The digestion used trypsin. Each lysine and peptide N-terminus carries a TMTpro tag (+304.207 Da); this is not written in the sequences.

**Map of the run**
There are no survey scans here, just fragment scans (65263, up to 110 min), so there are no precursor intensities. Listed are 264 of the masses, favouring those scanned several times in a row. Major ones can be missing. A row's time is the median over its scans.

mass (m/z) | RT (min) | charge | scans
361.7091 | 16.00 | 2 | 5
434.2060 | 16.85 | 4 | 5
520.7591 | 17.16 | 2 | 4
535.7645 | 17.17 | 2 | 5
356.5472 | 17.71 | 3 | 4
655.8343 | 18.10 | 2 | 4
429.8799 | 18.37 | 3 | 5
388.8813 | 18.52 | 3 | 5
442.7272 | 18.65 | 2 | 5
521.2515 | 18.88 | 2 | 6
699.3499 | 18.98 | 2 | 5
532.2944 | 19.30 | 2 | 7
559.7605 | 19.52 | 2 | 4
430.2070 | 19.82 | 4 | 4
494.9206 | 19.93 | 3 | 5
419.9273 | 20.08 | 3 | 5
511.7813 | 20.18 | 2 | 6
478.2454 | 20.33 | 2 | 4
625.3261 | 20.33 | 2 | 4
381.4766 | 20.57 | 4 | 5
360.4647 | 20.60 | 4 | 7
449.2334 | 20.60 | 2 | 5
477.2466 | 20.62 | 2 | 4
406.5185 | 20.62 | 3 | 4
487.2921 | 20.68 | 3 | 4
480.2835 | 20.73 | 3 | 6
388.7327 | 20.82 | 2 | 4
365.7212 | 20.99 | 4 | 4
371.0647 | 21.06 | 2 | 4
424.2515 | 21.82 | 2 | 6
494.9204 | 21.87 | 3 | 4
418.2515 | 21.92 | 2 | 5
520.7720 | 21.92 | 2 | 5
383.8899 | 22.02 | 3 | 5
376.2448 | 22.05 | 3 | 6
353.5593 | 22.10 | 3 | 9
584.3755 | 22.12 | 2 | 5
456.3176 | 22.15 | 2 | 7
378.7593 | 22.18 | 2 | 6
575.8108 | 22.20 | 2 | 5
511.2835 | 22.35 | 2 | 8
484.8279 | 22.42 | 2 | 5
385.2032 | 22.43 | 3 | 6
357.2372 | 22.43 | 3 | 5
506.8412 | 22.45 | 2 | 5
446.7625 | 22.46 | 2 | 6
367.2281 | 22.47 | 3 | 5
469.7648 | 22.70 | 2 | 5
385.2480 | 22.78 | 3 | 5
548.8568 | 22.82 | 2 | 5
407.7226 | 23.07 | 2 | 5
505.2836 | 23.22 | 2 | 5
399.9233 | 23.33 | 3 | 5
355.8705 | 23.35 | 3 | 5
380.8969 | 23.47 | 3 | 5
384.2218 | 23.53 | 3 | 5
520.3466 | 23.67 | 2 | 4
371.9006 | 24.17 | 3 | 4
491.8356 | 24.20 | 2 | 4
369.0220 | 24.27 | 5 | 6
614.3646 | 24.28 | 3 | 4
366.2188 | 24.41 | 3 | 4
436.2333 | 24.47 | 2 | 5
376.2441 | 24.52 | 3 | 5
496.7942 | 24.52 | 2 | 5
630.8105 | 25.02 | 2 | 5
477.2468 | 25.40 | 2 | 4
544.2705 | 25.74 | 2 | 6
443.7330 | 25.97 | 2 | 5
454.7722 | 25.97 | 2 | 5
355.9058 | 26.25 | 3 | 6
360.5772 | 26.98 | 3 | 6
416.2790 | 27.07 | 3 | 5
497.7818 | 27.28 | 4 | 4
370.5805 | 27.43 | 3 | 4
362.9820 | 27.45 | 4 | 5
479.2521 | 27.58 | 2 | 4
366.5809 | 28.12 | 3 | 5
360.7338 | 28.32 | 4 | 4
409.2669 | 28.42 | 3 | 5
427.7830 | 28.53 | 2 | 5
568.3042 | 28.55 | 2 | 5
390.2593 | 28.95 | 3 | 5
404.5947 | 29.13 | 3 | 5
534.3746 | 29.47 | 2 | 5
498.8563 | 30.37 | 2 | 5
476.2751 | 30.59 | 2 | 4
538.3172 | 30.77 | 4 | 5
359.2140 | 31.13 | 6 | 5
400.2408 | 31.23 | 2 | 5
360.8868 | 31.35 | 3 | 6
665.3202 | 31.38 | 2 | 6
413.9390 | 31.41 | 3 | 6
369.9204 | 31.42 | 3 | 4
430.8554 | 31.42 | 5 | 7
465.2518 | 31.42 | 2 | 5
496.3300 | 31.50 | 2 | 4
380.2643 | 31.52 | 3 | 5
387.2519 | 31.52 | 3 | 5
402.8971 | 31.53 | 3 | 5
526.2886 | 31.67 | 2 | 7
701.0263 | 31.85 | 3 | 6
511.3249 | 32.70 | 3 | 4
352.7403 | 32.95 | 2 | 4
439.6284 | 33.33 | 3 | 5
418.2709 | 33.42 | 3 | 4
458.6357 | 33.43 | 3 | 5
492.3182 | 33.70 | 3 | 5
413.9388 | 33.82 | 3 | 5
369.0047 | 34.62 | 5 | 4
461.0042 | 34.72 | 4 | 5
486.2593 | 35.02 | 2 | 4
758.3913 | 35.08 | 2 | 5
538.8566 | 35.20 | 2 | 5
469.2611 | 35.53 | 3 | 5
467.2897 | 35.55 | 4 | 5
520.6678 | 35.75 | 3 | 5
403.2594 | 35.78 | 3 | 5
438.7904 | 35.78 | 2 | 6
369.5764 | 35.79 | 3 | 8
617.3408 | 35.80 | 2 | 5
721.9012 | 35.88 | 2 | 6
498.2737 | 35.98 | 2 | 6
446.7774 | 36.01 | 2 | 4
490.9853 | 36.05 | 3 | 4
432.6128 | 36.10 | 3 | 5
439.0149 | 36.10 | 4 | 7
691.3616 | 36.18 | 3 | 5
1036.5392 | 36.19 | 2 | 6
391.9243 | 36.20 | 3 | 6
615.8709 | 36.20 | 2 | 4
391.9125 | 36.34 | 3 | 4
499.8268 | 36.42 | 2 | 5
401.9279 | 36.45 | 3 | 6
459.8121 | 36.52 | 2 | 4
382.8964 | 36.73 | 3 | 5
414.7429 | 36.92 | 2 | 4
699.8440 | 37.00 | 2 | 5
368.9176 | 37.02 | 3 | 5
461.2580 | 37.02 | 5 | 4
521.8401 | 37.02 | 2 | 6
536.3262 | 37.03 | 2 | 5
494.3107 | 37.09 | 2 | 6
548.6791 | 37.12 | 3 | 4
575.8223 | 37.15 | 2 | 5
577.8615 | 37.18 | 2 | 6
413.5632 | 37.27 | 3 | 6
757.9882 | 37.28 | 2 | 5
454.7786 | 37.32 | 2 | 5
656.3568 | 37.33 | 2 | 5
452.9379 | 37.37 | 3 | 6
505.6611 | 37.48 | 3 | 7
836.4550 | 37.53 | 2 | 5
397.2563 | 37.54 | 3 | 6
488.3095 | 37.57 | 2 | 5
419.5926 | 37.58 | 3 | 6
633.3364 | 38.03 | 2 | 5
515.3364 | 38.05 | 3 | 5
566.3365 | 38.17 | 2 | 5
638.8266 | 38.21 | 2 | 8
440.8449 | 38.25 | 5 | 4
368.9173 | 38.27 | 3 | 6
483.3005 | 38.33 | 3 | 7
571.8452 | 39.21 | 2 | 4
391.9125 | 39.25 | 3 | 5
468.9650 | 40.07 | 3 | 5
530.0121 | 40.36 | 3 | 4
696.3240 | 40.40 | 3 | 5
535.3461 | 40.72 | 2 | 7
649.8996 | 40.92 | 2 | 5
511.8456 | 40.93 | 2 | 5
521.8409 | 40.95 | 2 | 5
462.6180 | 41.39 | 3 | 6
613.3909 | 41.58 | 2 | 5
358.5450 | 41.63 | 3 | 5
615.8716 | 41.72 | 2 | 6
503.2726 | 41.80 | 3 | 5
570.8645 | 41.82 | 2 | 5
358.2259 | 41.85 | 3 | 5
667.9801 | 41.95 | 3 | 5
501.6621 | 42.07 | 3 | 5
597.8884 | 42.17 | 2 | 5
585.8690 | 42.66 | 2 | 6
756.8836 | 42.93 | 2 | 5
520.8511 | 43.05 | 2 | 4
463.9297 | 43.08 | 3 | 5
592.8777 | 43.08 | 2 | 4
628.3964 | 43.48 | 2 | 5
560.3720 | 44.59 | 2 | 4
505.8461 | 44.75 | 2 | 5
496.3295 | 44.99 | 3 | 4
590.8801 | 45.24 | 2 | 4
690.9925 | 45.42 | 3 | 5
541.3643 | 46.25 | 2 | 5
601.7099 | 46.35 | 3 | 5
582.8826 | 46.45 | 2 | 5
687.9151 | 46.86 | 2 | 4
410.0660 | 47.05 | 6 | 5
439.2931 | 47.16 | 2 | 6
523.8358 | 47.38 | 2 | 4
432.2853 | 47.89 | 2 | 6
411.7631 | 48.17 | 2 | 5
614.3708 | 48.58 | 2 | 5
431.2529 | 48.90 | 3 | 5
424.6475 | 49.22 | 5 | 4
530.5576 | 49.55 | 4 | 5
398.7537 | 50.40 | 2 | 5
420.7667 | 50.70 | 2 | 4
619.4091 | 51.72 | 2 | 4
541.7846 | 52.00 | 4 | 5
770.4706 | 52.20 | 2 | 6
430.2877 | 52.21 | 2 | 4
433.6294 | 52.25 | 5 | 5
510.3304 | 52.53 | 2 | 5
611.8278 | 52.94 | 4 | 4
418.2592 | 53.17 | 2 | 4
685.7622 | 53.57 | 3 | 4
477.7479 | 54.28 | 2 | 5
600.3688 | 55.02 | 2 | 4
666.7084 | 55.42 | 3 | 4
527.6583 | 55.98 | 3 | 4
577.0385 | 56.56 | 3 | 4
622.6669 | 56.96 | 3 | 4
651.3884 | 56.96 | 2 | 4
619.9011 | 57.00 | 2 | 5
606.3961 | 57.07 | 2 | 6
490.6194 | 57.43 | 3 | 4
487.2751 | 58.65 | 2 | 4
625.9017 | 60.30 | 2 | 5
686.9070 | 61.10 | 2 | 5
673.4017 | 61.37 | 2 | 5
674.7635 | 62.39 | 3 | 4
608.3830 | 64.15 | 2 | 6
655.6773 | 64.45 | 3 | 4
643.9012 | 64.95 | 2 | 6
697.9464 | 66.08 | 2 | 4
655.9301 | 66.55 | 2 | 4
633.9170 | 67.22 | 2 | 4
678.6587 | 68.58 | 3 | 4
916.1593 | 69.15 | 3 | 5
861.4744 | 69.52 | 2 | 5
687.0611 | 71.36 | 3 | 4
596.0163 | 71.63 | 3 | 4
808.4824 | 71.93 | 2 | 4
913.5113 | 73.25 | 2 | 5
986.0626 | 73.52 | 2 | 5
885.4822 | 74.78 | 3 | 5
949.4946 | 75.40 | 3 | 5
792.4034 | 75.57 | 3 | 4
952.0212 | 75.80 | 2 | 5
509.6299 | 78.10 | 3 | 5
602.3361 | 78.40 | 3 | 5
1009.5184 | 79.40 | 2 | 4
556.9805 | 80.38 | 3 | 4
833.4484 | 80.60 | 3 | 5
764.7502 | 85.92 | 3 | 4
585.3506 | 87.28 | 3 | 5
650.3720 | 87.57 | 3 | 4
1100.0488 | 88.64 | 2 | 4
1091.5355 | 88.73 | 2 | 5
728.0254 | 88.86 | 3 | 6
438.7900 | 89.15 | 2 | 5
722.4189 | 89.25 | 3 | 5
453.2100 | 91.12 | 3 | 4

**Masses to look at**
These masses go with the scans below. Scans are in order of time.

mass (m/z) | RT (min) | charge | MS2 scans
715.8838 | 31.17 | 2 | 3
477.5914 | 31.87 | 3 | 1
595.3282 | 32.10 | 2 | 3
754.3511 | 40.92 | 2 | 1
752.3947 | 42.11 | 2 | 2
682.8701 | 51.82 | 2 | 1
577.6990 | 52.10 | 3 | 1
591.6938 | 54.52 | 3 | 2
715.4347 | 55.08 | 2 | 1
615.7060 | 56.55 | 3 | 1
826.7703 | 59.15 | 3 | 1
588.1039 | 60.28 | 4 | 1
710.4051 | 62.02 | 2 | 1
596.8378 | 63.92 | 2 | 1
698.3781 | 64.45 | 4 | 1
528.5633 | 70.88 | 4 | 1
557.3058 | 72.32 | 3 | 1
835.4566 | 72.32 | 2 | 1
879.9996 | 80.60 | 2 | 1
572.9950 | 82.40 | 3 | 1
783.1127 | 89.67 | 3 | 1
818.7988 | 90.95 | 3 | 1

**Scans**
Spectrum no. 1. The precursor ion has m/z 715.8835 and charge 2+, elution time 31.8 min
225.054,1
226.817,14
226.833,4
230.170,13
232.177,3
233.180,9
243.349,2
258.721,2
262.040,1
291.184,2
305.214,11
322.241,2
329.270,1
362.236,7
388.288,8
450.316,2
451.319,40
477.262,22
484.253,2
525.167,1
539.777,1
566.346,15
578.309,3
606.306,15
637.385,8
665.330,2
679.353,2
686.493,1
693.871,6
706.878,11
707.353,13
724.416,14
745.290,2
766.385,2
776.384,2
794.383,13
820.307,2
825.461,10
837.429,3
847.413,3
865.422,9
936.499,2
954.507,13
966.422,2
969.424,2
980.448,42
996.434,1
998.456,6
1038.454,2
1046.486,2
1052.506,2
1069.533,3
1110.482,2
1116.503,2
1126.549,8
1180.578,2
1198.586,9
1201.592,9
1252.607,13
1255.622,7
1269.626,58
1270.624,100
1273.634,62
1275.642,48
Rank 1: GDETSADK - 99%
Interpreted peaks: 451.32 y1, 566.35 y2, 637.39 y3, 724.42 y4, 825.46 y5, 954.51 y6, 1069.53 y7, 362.24 b1, 477.26 b2, 606.31 b3, 707.35 b4, 794.38 b5, 865.42 b6, 980.45 b7, 936.50 y6-H2O, 1052.51 y7-NH3, 847.41 b6-H2O, 578.31 a3, 679.35 a4, 766.39 a5, 837.43 a6, 706.88 prec-H2O++, 305.21 tag ion

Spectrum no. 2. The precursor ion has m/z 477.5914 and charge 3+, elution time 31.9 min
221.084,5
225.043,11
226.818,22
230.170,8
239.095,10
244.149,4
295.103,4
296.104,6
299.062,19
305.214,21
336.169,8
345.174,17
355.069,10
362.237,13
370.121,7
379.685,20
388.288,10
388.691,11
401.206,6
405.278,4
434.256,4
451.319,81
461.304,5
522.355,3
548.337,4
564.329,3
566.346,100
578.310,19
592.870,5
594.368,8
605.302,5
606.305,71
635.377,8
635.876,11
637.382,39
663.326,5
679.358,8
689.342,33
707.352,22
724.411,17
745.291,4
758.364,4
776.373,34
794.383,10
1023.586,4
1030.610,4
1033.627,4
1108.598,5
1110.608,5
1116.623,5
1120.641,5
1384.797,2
Same neutral mass as scan 1, in a different charge state and at about the same time. The peaks in common include that scan's b1, b3, b4, b5, y1, y2, y3 and y4.
Rank 1: GDETSADK - 99%
Interpreted peaks: 451.32 y1, 566.35 y2, 637.38 y3, 724.41 y4, 362.24 b1, 606.31 b3, 707.35 b4, 794.38 b5, 548.34 y2-H2O, 689.34 b4-H2O, 776.37 b5-H2O, 578.31 a3, 679.36 a4, 305.21 tag ion

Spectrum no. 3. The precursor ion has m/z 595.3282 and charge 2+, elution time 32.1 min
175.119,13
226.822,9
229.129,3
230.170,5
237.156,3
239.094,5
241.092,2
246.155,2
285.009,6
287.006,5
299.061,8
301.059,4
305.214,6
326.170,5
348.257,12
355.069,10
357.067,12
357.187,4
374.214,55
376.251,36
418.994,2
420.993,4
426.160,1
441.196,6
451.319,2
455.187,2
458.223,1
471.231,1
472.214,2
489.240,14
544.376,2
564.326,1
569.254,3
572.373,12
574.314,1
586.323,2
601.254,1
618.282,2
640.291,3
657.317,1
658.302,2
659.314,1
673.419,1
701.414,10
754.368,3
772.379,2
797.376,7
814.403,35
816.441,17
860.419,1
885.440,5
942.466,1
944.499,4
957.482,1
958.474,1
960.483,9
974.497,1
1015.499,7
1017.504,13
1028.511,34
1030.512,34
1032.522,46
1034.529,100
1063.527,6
Rank 1: APVEDQAR - 99%
Interpreted peaks: 175.12 y1, 246.16 y2, 374.21 y3, 489.24 y4, 618.28 y5, 814.40 y7, 376.25 b1, 572.37 b3, 701.41 b4, 816.44 b5, 944.50 b6, 229.13 y2-NH3, 357.19 y3-NH3, 471.23 y4-H2O, 472.21 y4-NH3, 601.25 y5-NH3, 797.38 y7-NH3, 348.26 a1, 544.38 a3, 673.42 a4, 586.32 prec-H2O++, 326.17 int. PVE, 441.20 int. PVED, 569.25 int. PVEDQ, 640.29 int. PVEDQA, 305.21 tag ion

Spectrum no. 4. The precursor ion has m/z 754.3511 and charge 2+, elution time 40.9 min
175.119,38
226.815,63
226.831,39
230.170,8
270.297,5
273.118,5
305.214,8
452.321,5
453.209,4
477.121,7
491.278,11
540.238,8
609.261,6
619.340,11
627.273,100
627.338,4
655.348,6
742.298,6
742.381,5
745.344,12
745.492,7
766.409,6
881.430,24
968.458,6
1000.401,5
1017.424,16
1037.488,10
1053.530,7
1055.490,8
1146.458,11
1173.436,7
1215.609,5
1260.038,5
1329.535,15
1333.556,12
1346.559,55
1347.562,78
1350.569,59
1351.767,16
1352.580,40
Rank 1: GEQFDSSYDR - 99%
Interpreted peaks: 175.12 y1, 453.21 y3, 540.24 y4, 627.27 y5, 742.30 y6, 1017.42 y8, 1146.46 y9, 491.28 b2, 619.34 b3, 766.41 b4, 881.43 b5, 968.46 b6, 1055.49 b7, 273.12 y2-NH3, 609.26 y5-H2O, 1000.40 y8-NH3, 1037.49 b7-H2O, 745.34 prec-H2O++, 305.21 tag ion

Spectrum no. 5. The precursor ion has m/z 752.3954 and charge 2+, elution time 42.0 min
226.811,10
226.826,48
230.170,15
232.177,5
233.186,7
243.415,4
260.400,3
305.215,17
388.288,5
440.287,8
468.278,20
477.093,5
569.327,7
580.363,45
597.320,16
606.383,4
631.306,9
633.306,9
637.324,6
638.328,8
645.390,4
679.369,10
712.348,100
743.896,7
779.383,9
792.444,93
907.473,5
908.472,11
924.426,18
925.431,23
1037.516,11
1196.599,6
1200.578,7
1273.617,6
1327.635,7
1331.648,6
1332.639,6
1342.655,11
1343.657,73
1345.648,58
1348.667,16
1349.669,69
Rank 1: YEDPDKE - 95%
Interpreted peaks: 580.36 y2, 792.44 y4, 907.47 y5, 468.28 b1, 597.32 b2, 712.35 b3, 924.43 b5, 440.29 a1, 569.33 a2, 645.39 int. PDK, 305.22 tag ion

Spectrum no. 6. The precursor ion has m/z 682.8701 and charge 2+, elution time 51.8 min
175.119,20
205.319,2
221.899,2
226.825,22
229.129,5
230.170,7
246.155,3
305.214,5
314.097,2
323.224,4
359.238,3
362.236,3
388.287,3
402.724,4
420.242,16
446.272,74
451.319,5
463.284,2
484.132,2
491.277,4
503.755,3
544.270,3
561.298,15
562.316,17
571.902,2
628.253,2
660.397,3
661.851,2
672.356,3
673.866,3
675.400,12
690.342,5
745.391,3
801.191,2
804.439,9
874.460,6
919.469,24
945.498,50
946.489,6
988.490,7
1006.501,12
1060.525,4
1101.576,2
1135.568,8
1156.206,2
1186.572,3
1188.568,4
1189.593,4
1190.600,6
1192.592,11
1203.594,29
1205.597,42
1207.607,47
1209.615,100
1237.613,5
Rank 1: DAALEDSIAR - 99%
Interpreted peaks: 175.12 y1, 246.16 y2, 359.24 y3, 446.27 y4, 561.30 y5, 690.34 y6, 874.46 y8, 945.50 y9, 420.24 b1, 491.28 b2, 562.32 b3, 675.40 b4, 804.44 b5, 919.47 b6, 1006.50 b7, 229.13 y2-NH3, 544.27 y5-NH3, 988.49 b7-H2O, 1101.58 b8-H2O, 463.28 a2, 673.87 prec-H2O++, 305.21 tag ion

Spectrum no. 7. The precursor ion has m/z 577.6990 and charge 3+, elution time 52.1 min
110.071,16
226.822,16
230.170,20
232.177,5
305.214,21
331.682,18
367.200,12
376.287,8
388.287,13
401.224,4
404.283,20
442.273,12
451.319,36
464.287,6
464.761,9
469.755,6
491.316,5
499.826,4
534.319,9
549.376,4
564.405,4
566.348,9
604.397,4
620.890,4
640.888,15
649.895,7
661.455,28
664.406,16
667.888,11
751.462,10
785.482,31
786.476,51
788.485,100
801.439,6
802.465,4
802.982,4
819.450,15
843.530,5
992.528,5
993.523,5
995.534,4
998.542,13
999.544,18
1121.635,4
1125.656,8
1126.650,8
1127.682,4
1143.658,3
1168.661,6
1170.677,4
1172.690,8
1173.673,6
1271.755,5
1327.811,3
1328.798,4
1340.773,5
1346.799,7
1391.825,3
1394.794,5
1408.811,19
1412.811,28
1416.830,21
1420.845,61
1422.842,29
Rank 1: VSLEKDK - 90%
Interpreted peaks: 451.32 y1, 566.35 y2, 499.83 y3++, 1127.68 y4, 620.89 y5++, 1327.81 y6, 664.41 y6++, 404.28 b1, 491.32 b2, 604.40 b3, 640.89 b6++, 376.29 a1, 305.21 tag ion

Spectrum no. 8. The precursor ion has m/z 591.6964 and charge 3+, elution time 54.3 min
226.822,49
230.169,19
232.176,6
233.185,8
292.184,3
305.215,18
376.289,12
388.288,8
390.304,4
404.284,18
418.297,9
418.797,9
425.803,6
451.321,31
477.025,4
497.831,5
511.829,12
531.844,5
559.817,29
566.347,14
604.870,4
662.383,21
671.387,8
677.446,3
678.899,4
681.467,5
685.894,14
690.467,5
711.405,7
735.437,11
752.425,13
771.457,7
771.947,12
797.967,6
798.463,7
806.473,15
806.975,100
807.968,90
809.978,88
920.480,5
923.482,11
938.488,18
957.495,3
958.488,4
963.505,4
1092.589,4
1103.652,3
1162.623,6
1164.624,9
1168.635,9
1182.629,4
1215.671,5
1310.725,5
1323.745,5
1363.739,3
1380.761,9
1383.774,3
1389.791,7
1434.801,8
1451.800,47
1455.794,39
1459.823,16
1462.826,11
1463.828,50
Rank 1: LKPDEMK - 85%
Interpreted peaks: 451.32 y1, 711.41 y3, 923.48 y5, 418.30 b1, 425.80 b2++, 531.84 b4++, 390.30 a1, 305.22 tag ion

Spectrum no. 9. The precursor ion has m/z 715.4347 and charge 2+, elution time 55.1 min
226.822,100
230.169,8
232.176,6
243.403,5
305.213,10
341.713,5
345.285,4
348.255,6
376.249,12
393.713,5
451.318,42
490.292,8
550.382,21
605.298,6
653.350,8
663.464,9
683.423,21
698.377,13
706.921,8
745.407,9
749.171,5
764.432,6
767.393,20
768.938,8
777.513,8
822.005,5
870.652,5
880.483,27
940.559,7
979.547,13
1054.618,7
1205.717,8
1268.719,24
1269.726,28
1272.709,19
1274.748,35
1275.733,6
Rank 1: ANYNIVK - 99%
Interpreted peaks: 451.32 y1, 550.38 y2, 663.46 y3, 777.51 y4, 940.56 y5, 1054.62 y6, 376.25 b1, 490.29 b2, 653.35 b3, 767.39 b4, 880.48 b5, 979.55 b6, 348.26 a1, 706.92 prec-NH3++, 305.21 tag ion

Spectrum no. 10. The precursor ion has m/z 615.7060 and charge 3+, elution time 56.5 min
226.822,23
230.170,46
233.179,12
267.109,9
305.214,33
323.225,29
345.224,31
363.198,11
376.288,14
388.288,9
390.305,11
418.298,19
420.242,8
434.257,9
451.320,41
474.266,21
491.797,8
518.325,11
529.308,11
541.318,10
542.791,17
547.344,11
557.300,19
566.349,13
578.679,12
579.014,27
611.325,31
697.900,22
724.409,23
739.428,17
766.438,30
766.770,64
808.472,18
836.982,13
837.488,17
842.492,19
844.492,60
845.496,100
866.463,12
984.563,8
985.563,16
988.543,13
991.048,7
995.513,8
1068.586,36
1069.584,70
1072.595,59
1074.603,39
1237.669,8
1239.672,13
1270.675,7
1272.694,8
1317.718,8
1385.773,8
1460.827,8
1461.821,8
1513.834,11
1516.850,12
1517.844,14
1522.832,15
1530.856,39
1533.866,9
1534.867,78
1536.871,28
Rank 1: IKENWDK - 85%
Interpreted peaks: 451.32 y1, 566.35 y2, 866.46 y4, 995.51 y5, 418.30 b1, 547.34 b4++, 697.90 b6++, 390.31 a1, 305.21 tag ion

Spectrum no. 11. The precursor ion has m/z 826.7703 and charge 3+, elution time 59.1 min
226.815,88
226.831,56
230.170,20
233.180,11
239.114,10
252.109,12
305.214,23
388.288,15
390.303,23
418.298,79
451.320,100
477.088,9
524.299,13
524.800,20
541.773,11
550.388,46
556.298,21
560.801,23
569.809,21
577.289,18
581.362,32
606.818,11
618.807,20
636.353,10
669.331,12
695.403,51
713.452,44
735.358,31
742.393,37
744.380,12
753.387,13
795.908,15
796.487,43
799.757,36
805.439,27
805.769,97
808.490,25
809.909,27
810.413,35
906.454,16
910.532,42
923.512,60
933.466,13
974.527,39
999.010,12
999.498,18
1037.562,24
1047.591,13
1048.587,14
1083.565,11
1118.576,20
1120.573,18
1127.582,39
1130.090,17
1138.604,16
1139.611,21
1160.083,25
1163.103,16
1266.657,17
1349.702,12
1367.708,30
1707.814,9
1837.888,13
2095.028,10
Rank 1: IYNLDNTQTHNM(ox)YVK - 99%
Interpreted peaks: 451.32 y1, 550.39 y2, 713.45 y3, 974.53 y5, 556.30 y6++, 606.82 y7++, 418.30 b1, 581.36 b2, 695.40 b3, 808.49 b4, 923.51 b5, 1037.56 b6, 1138.60 b7, 1266.66 b8, 1367.71 b9, 809.91 b11++, 796.49 y4-CH4SO, 910.53 y5-CH4SO, 1047.59 y6-CH4SO, 524.30 y6-CH4SO++, 1349.70 b9-H2O, 744.38 b10-NH3++, 390.30 a1, 805.44 prec-CH4SO+++, 305.21 tag ion, 810.41 b11++ isotope, 1048.59 y6-CH4SO isotope, 1139.61 b7 isotope

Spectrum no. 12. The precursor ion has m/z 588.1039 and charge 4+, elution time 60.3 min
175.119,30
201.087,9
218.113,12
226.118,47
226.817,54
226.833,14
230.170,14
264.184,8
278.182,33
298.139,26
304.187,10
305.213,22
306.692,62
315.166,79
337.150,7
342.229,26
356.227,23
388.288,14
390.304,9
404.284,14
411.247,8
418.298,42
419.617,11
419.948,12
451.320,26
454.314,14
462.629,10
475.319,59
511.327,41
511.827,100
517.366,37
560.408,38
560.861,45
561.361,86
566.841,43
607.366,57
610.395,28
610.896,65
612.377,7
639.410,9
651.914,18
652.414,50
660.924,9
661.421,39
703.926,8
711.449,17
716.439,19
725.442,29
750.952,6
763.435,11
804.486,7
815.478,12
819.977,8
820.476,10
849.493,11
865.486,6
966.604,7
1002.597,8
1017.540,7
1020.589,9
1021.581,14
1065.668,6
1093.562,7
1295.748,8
Rank 1: LHGVLKEDELPVVHR - 99%
Interpreted peaks: 175.12 y1, 411.25 y3, 607.37 y5, 304.19 y5++, 849.49 y7, 1093.56 y9, 763.44 y10++, 819.98 y11++, 418.30 b1, 278.18 b2++, 612.38 b3, 306.69 b3++, 711.45 b4, 356.23 b4++, 419.62 b6+++, 462.63 b7+++, 750.95 b8++, 815.48 b9++, 390.30 a1, 305.21 tag ion, 419.95 b6+++ isotope, 820.48 y11++ isotope

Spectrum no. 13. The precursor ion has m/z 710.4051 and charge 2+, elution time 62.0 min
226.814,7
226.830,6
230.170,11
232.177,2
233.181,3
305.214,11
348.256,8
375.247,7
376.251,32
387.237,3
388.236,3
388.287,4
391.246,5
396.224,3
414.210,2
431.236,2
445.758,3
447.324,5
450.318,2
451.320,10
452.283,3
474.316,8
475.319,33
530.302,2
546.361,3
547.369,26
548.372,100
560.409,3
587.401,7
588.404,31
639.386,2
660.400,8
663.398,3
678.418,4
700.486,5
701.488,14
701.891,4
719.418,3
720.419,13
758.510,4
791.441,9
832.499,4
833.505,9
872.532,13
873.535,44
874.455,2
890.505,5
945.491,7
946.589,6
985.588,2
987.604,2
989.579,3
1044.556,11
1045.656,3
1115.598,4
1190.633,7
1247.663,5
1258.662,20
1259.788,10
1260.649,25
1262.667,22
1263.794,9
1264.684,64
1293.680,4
Rank 1: AVANMVVNAAR - 99%
Interpreted peaks: 431.24 y4, 530.30 y5, 874.46 y8, 945.49 y9, 1044.56 y10, 376.25 b1, 475.32 b2, 546.36 b3, 660.40 b4, 791.44 b5, 890.51 b6, 989.58 b7, 414.21 y4-NH3, 348.26 a1, 447.32 a2, 701.89 prec-NH3++, 305.21 tag ion
Another precursor seems to contribute: AVIIGDPK, 2+, precursor 710.95. Ions: 451.32 y1, 548.37 y2, 588.40 b3, 663.40 y3, 701.49 b4, 720.42 y4, 758.51 b5, 833.51 y5, 873.54 b6, 946.59 y6, 1045.66 y7

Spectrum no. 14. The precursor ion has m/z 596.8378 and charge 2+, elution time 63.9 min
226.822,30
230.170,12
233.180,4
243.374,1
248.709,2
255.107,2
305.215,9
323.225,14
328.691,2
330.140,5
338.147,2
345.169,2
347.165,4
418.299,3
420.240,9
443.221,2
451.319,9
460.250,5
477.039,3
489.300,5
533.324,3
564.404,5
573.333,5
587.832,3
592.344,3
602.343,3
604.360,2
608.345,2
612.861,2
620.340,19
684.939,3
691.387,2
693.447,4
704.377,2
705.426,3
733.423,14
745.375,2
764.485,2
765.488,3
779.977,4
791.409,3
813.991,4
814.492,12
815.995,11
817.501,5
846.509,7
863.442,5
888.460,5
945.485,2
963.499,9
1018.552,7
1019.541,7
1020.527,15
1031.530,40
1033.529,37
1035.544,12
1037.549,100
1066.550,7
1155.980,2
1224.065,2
Rank 1: PSMLLGDR - 99%
Interpreted peaks: 347.17 y3, 460.25 y4, 573.33 y5, 704.38 y6, 791.41 y7, 489.30 b2, 620.34 b3, 733.42 b4, 846.51 b5, 1018.55 b7, 330.14 y3-NH3, 443.22 y4-NH3, 592.34 a3, 705.43 a4, 587.83 prec-H2O++, 305.22 tag ion

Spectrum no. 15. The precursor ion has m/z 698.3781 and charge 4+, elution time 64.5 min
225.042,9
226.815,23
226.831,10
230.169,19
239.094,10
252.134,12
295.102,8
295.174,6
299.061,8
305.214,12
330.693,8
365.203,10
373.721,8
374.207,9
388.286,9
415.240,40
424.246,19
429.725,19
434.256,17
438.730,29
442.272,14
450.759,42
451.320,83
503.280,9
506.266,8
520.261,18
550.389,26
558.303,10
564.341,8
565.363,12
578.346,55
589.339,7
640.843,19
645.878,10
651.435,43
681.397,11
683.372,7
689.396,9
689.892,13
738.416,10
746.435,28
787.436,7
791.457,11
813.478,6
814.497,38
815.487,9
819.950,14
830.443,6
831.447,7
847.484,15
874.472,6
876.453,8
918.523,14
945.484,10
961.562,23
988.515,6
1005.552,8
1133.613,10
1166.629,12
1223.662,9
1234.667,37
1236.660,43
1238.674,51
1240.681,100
Rank 1: HFASEYIYNAYKDEK - 99%
Interpreted peaks: 451.32 y1, 564.34 y4++, 645.88 y5++, 681.40 y6++, 738.42 y7++, 819.95 y8++, 442.27 b1, 589.34 b2, 295.17 b2++, 330.69 b3++, 374.21 b4++, 876.45 b5, 438.73 b5++, 520.26 b6++, 365.20 b4-H2O++, 429.73 b5-H2O++, 305.21 tag ion

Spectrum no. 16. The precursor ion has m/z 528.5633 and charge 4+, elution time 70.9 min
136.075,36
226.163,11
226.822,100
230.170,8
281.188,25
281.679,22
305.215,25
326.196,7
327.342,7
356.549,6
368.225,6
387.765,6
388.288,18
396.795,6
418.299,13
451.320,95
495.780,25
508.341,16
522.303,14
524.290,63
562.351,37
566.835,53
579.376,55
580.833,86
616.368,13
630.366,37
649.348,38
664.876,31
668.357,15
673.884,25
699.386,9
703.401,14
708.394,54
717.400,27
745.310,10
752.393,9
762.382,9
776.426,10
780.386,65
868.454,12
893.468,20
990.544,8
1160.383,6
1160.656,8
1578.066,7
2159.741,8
Rank 1: SDRVLDGIVSSVQK - 99%
Interpreted peaks: 451.32 y1, 226.16 y1++, 579.38 y2, 990.54 b6, 495.78 b6++, 524.29 b7++, 1160.66 b8, 580.83 b8++, 630.37 b9++, 673.88 b10++, 717.40 b11++, 562.35 y2-NH3, 281.68 y2-NH3++, 664.88 b10-H2O++, 708.39 b11-H2O++, 305.22 tag ion

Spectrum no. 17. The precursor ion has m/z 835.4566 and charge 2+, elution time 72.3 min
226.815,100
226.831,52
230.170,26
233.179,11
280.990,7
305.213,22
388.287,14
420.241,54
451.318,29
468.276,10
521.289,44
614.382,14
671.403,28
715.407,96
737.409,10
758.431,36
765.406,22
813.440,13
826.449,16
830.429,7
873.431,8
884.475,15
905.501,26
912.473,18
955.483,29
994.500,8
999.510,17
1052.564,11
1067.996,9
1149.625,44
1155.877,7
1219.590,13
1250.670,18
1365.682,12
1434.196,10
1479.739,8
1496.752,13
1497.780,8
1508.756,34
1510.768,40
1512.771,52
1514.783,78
Rank 1: DTPFFSGYK - 99%
Interpreted peaks: 451.32 y1, 614.38 y2, 671.40 y3, 758.43 y4, 905.50 y5, 1052.56 y6, 1149.63 y7, 1250.67 y8, 420.24 b1, 521.29 b2, 765.41 b4, 912.47 b5, 999.51 b6, 1219.59 b8, 737.41 a4, 884.48 a5, 826.45 prec-H2O++, 305.21 tag ion

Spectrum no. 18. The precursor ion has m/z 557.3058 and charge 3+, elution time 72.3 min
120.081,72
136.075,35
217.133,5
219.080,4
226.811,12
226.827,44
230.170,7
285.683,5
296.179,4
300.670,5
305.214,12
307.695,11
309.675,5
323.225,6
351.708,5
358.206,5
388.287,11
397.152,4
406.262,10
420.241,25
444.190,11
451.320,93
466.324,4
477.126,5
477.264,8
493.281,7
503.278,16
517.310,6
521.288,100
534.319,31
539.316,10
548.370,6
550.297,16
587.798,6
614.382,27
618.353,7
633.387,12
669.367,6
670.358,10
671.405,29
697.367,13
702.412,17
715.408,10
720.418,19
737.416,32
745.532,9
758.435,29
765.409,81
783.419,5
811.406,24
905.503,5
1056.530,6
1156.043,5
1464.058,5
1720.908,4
Same neutral mass as scan 17, in a different charge state and at about the same time. Shared peaks include that scan's b1, b2, b4, y1, y2, y3, y4 and y5.
Rank 1: DTPFFSGYK - 99%
Interpreted peaks: 451.32 y1, 614.38 y2, 307.70 y2++, 671.41 y3, 758.44 y4, 905.50 y5, 420.24 b1, 521.29 b2, 765.41 b4, 1056.53 b7, 503.28 b2-H2O, 737.42 a4, 120.08 imm. F, 136.08 imm. Y, 305.21 tag ion

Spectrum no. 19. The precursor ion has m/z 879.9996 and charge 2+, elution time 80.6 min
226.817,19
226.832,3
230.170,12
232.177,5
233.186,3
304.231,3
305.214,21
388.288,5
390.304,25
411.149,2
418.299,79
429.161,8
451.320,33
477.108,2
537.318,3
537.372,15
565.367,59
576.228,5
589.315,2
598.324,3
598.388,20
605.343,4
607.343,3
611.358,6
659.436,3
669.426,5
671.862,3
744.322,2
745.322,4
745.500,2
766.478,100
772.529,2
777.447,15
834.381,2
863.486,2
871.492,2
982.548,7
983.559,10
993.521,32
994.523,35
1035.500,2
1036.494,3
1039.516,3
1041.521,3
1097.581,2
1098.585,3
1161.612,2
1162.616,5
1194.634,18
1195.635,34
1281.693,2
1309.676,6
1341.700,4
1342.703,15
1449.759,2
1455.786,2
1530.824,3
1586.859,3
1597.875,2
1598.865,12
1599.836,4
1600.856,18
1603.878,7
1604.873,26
Rank 1: LFPDTDPAFK - 99%
Interpreted peaks: 451.32 y1, 598.39 y2, 669.43 y3, 766.48 y4, 982.55 y6, 1097.58 y7, 1194.63 y8, 1341.70 y9, 418.30 b1, 565.37 b2, 777.45 b4, 993.52 b6, 1161.61 b8, 863.49 y5-H2O, 390.30 a1, 537.37 a2, 871.49 prec-NH3++, 429.16 int. PDTD, 305.21 tag ion, 994.52 b6 isotope

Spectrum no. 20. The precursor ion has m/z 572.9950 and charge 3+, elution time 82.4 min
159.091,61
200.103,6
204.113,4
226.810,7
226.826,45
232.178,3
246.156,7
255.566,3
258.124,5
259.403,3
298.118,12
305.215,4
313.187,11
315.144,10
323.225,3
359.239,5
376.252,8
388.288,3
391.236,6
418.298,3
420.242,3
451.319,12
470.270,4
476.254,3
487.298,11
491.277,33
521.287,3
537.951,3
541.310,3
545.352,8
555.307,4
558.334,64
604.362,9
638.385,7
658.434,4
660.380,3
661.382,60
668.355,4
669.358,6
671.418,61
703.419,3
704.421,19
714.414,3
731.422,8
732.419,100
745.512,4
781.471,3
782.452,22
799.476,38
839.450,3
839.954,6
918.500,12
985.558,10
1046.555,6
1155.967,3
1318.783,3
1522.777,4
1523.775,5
Rank 1: ADLGAWQIAQLAR - 99%
Interpreted peaks: 246.16 y2, 359.24 y3, 487.30 y4, 558.33 y5, 671.42 y6, 799.48 y7, 985.56 y8, 376.25 b1, 491.28 b2, 604.36 b3, 661.38 b4, 732.42 b5, 918.50 b6, 1046.56 b7, 470.27 y4-NH3, 541.31 y5-NH3, 782.45 y7-NH3, 714.41 b5-H2O, 704.42 a5, 200.10 int. AQ, 258.12 int. AW, 313.19 int. QIA, 315.14 int. WQ, 159.09 imm. W, 305.22 tag ion

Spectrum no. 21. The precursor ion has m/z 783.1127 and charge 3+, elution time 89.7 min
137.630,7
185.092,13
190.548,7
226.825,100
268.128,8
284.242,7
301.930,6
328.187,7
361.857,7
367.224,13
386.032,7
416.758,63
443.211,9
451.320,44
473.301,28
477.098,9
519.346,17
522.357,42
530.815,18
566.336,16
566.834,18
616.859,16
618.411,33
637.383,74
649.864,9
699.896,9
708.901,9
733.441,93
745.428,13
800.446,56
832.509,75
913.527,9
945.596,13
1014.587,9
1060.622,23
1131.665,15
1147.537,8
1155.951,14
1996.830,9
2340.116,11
Rank 1: TIVDVLDATTTLYN(deam)AK - 99%
Interpreted peaks: 451.32 y1, 522.36 y2, 637.38 y3, 800.45 y4, 913.53 y5, 1014.59 y6, 519.35 b2, 618.41 b3, 733.44 b4, 832.51 b5, 945.60 b6, 1060.62 b7, 1131.67 b8, 328.19 int. IVD, 443.21 int. DVLD

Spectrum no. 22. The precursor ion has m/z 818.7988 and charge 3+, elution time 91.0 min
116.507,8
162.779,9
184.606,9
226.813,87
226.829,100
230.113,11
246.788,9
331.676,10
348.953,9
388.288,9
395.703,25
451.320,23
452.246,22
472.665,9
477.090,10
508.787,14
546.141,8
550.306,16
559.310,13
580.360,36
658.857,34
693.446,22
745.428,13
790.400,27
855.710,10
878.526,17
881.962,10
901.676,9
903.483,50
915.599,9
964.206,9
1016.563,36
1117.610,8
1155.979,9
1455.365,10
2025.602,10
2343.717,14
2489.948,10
Rank 1: NQDQLITQAFLNAIEK - 99%
Interpreted peaks: 451.32 y1, 580.36 y2, 693.45 y3, 878.53 y5, 790.40 b4, 903.48 b5, 1016.56 b6, 1117.61 b7

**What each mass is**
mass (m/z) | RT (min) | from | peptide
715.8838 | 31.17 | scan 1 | GDETSADK
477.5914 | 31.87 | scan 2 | GDETSADK
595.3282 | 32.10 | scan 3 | APVEDQAR
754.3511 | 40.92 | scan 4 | GEQFDSSYDR
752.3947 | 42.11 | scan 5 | YEDPDKE
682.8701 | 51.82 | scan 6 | DAALEDSIAR
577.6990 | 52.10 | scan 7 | VSLEKDK
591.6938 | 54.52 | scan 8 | LKPDEMK
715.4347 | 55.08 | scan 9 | ANYNIVK
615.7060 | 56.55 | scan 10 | IKENWDK
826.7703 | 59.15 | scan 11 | IYNLDNTQTHNM(ox)YVK
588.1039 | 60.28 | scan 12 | LHGVLKEDELPVVHR
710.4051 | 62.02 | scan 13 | AVANMVVNAAR
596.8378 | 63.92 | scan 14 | PSMLLGDR
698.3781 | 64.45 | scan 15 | HFASEYIYNAYKDEK
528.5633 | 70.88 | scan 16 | SDRVLDGIVSSVQK
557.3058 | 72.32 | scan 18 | DTPFFSGYK
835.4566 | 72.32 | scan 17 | DTPFFSGYK
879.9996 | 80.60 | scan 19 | LFPDTDPAFK
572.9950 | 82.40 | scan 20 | ADLGAWQIAQLAR
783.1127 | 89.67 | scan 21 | TIVDVLDATTTLYN(deam)AK
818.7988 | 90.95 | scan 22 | NQDQLITQAFLNAIEK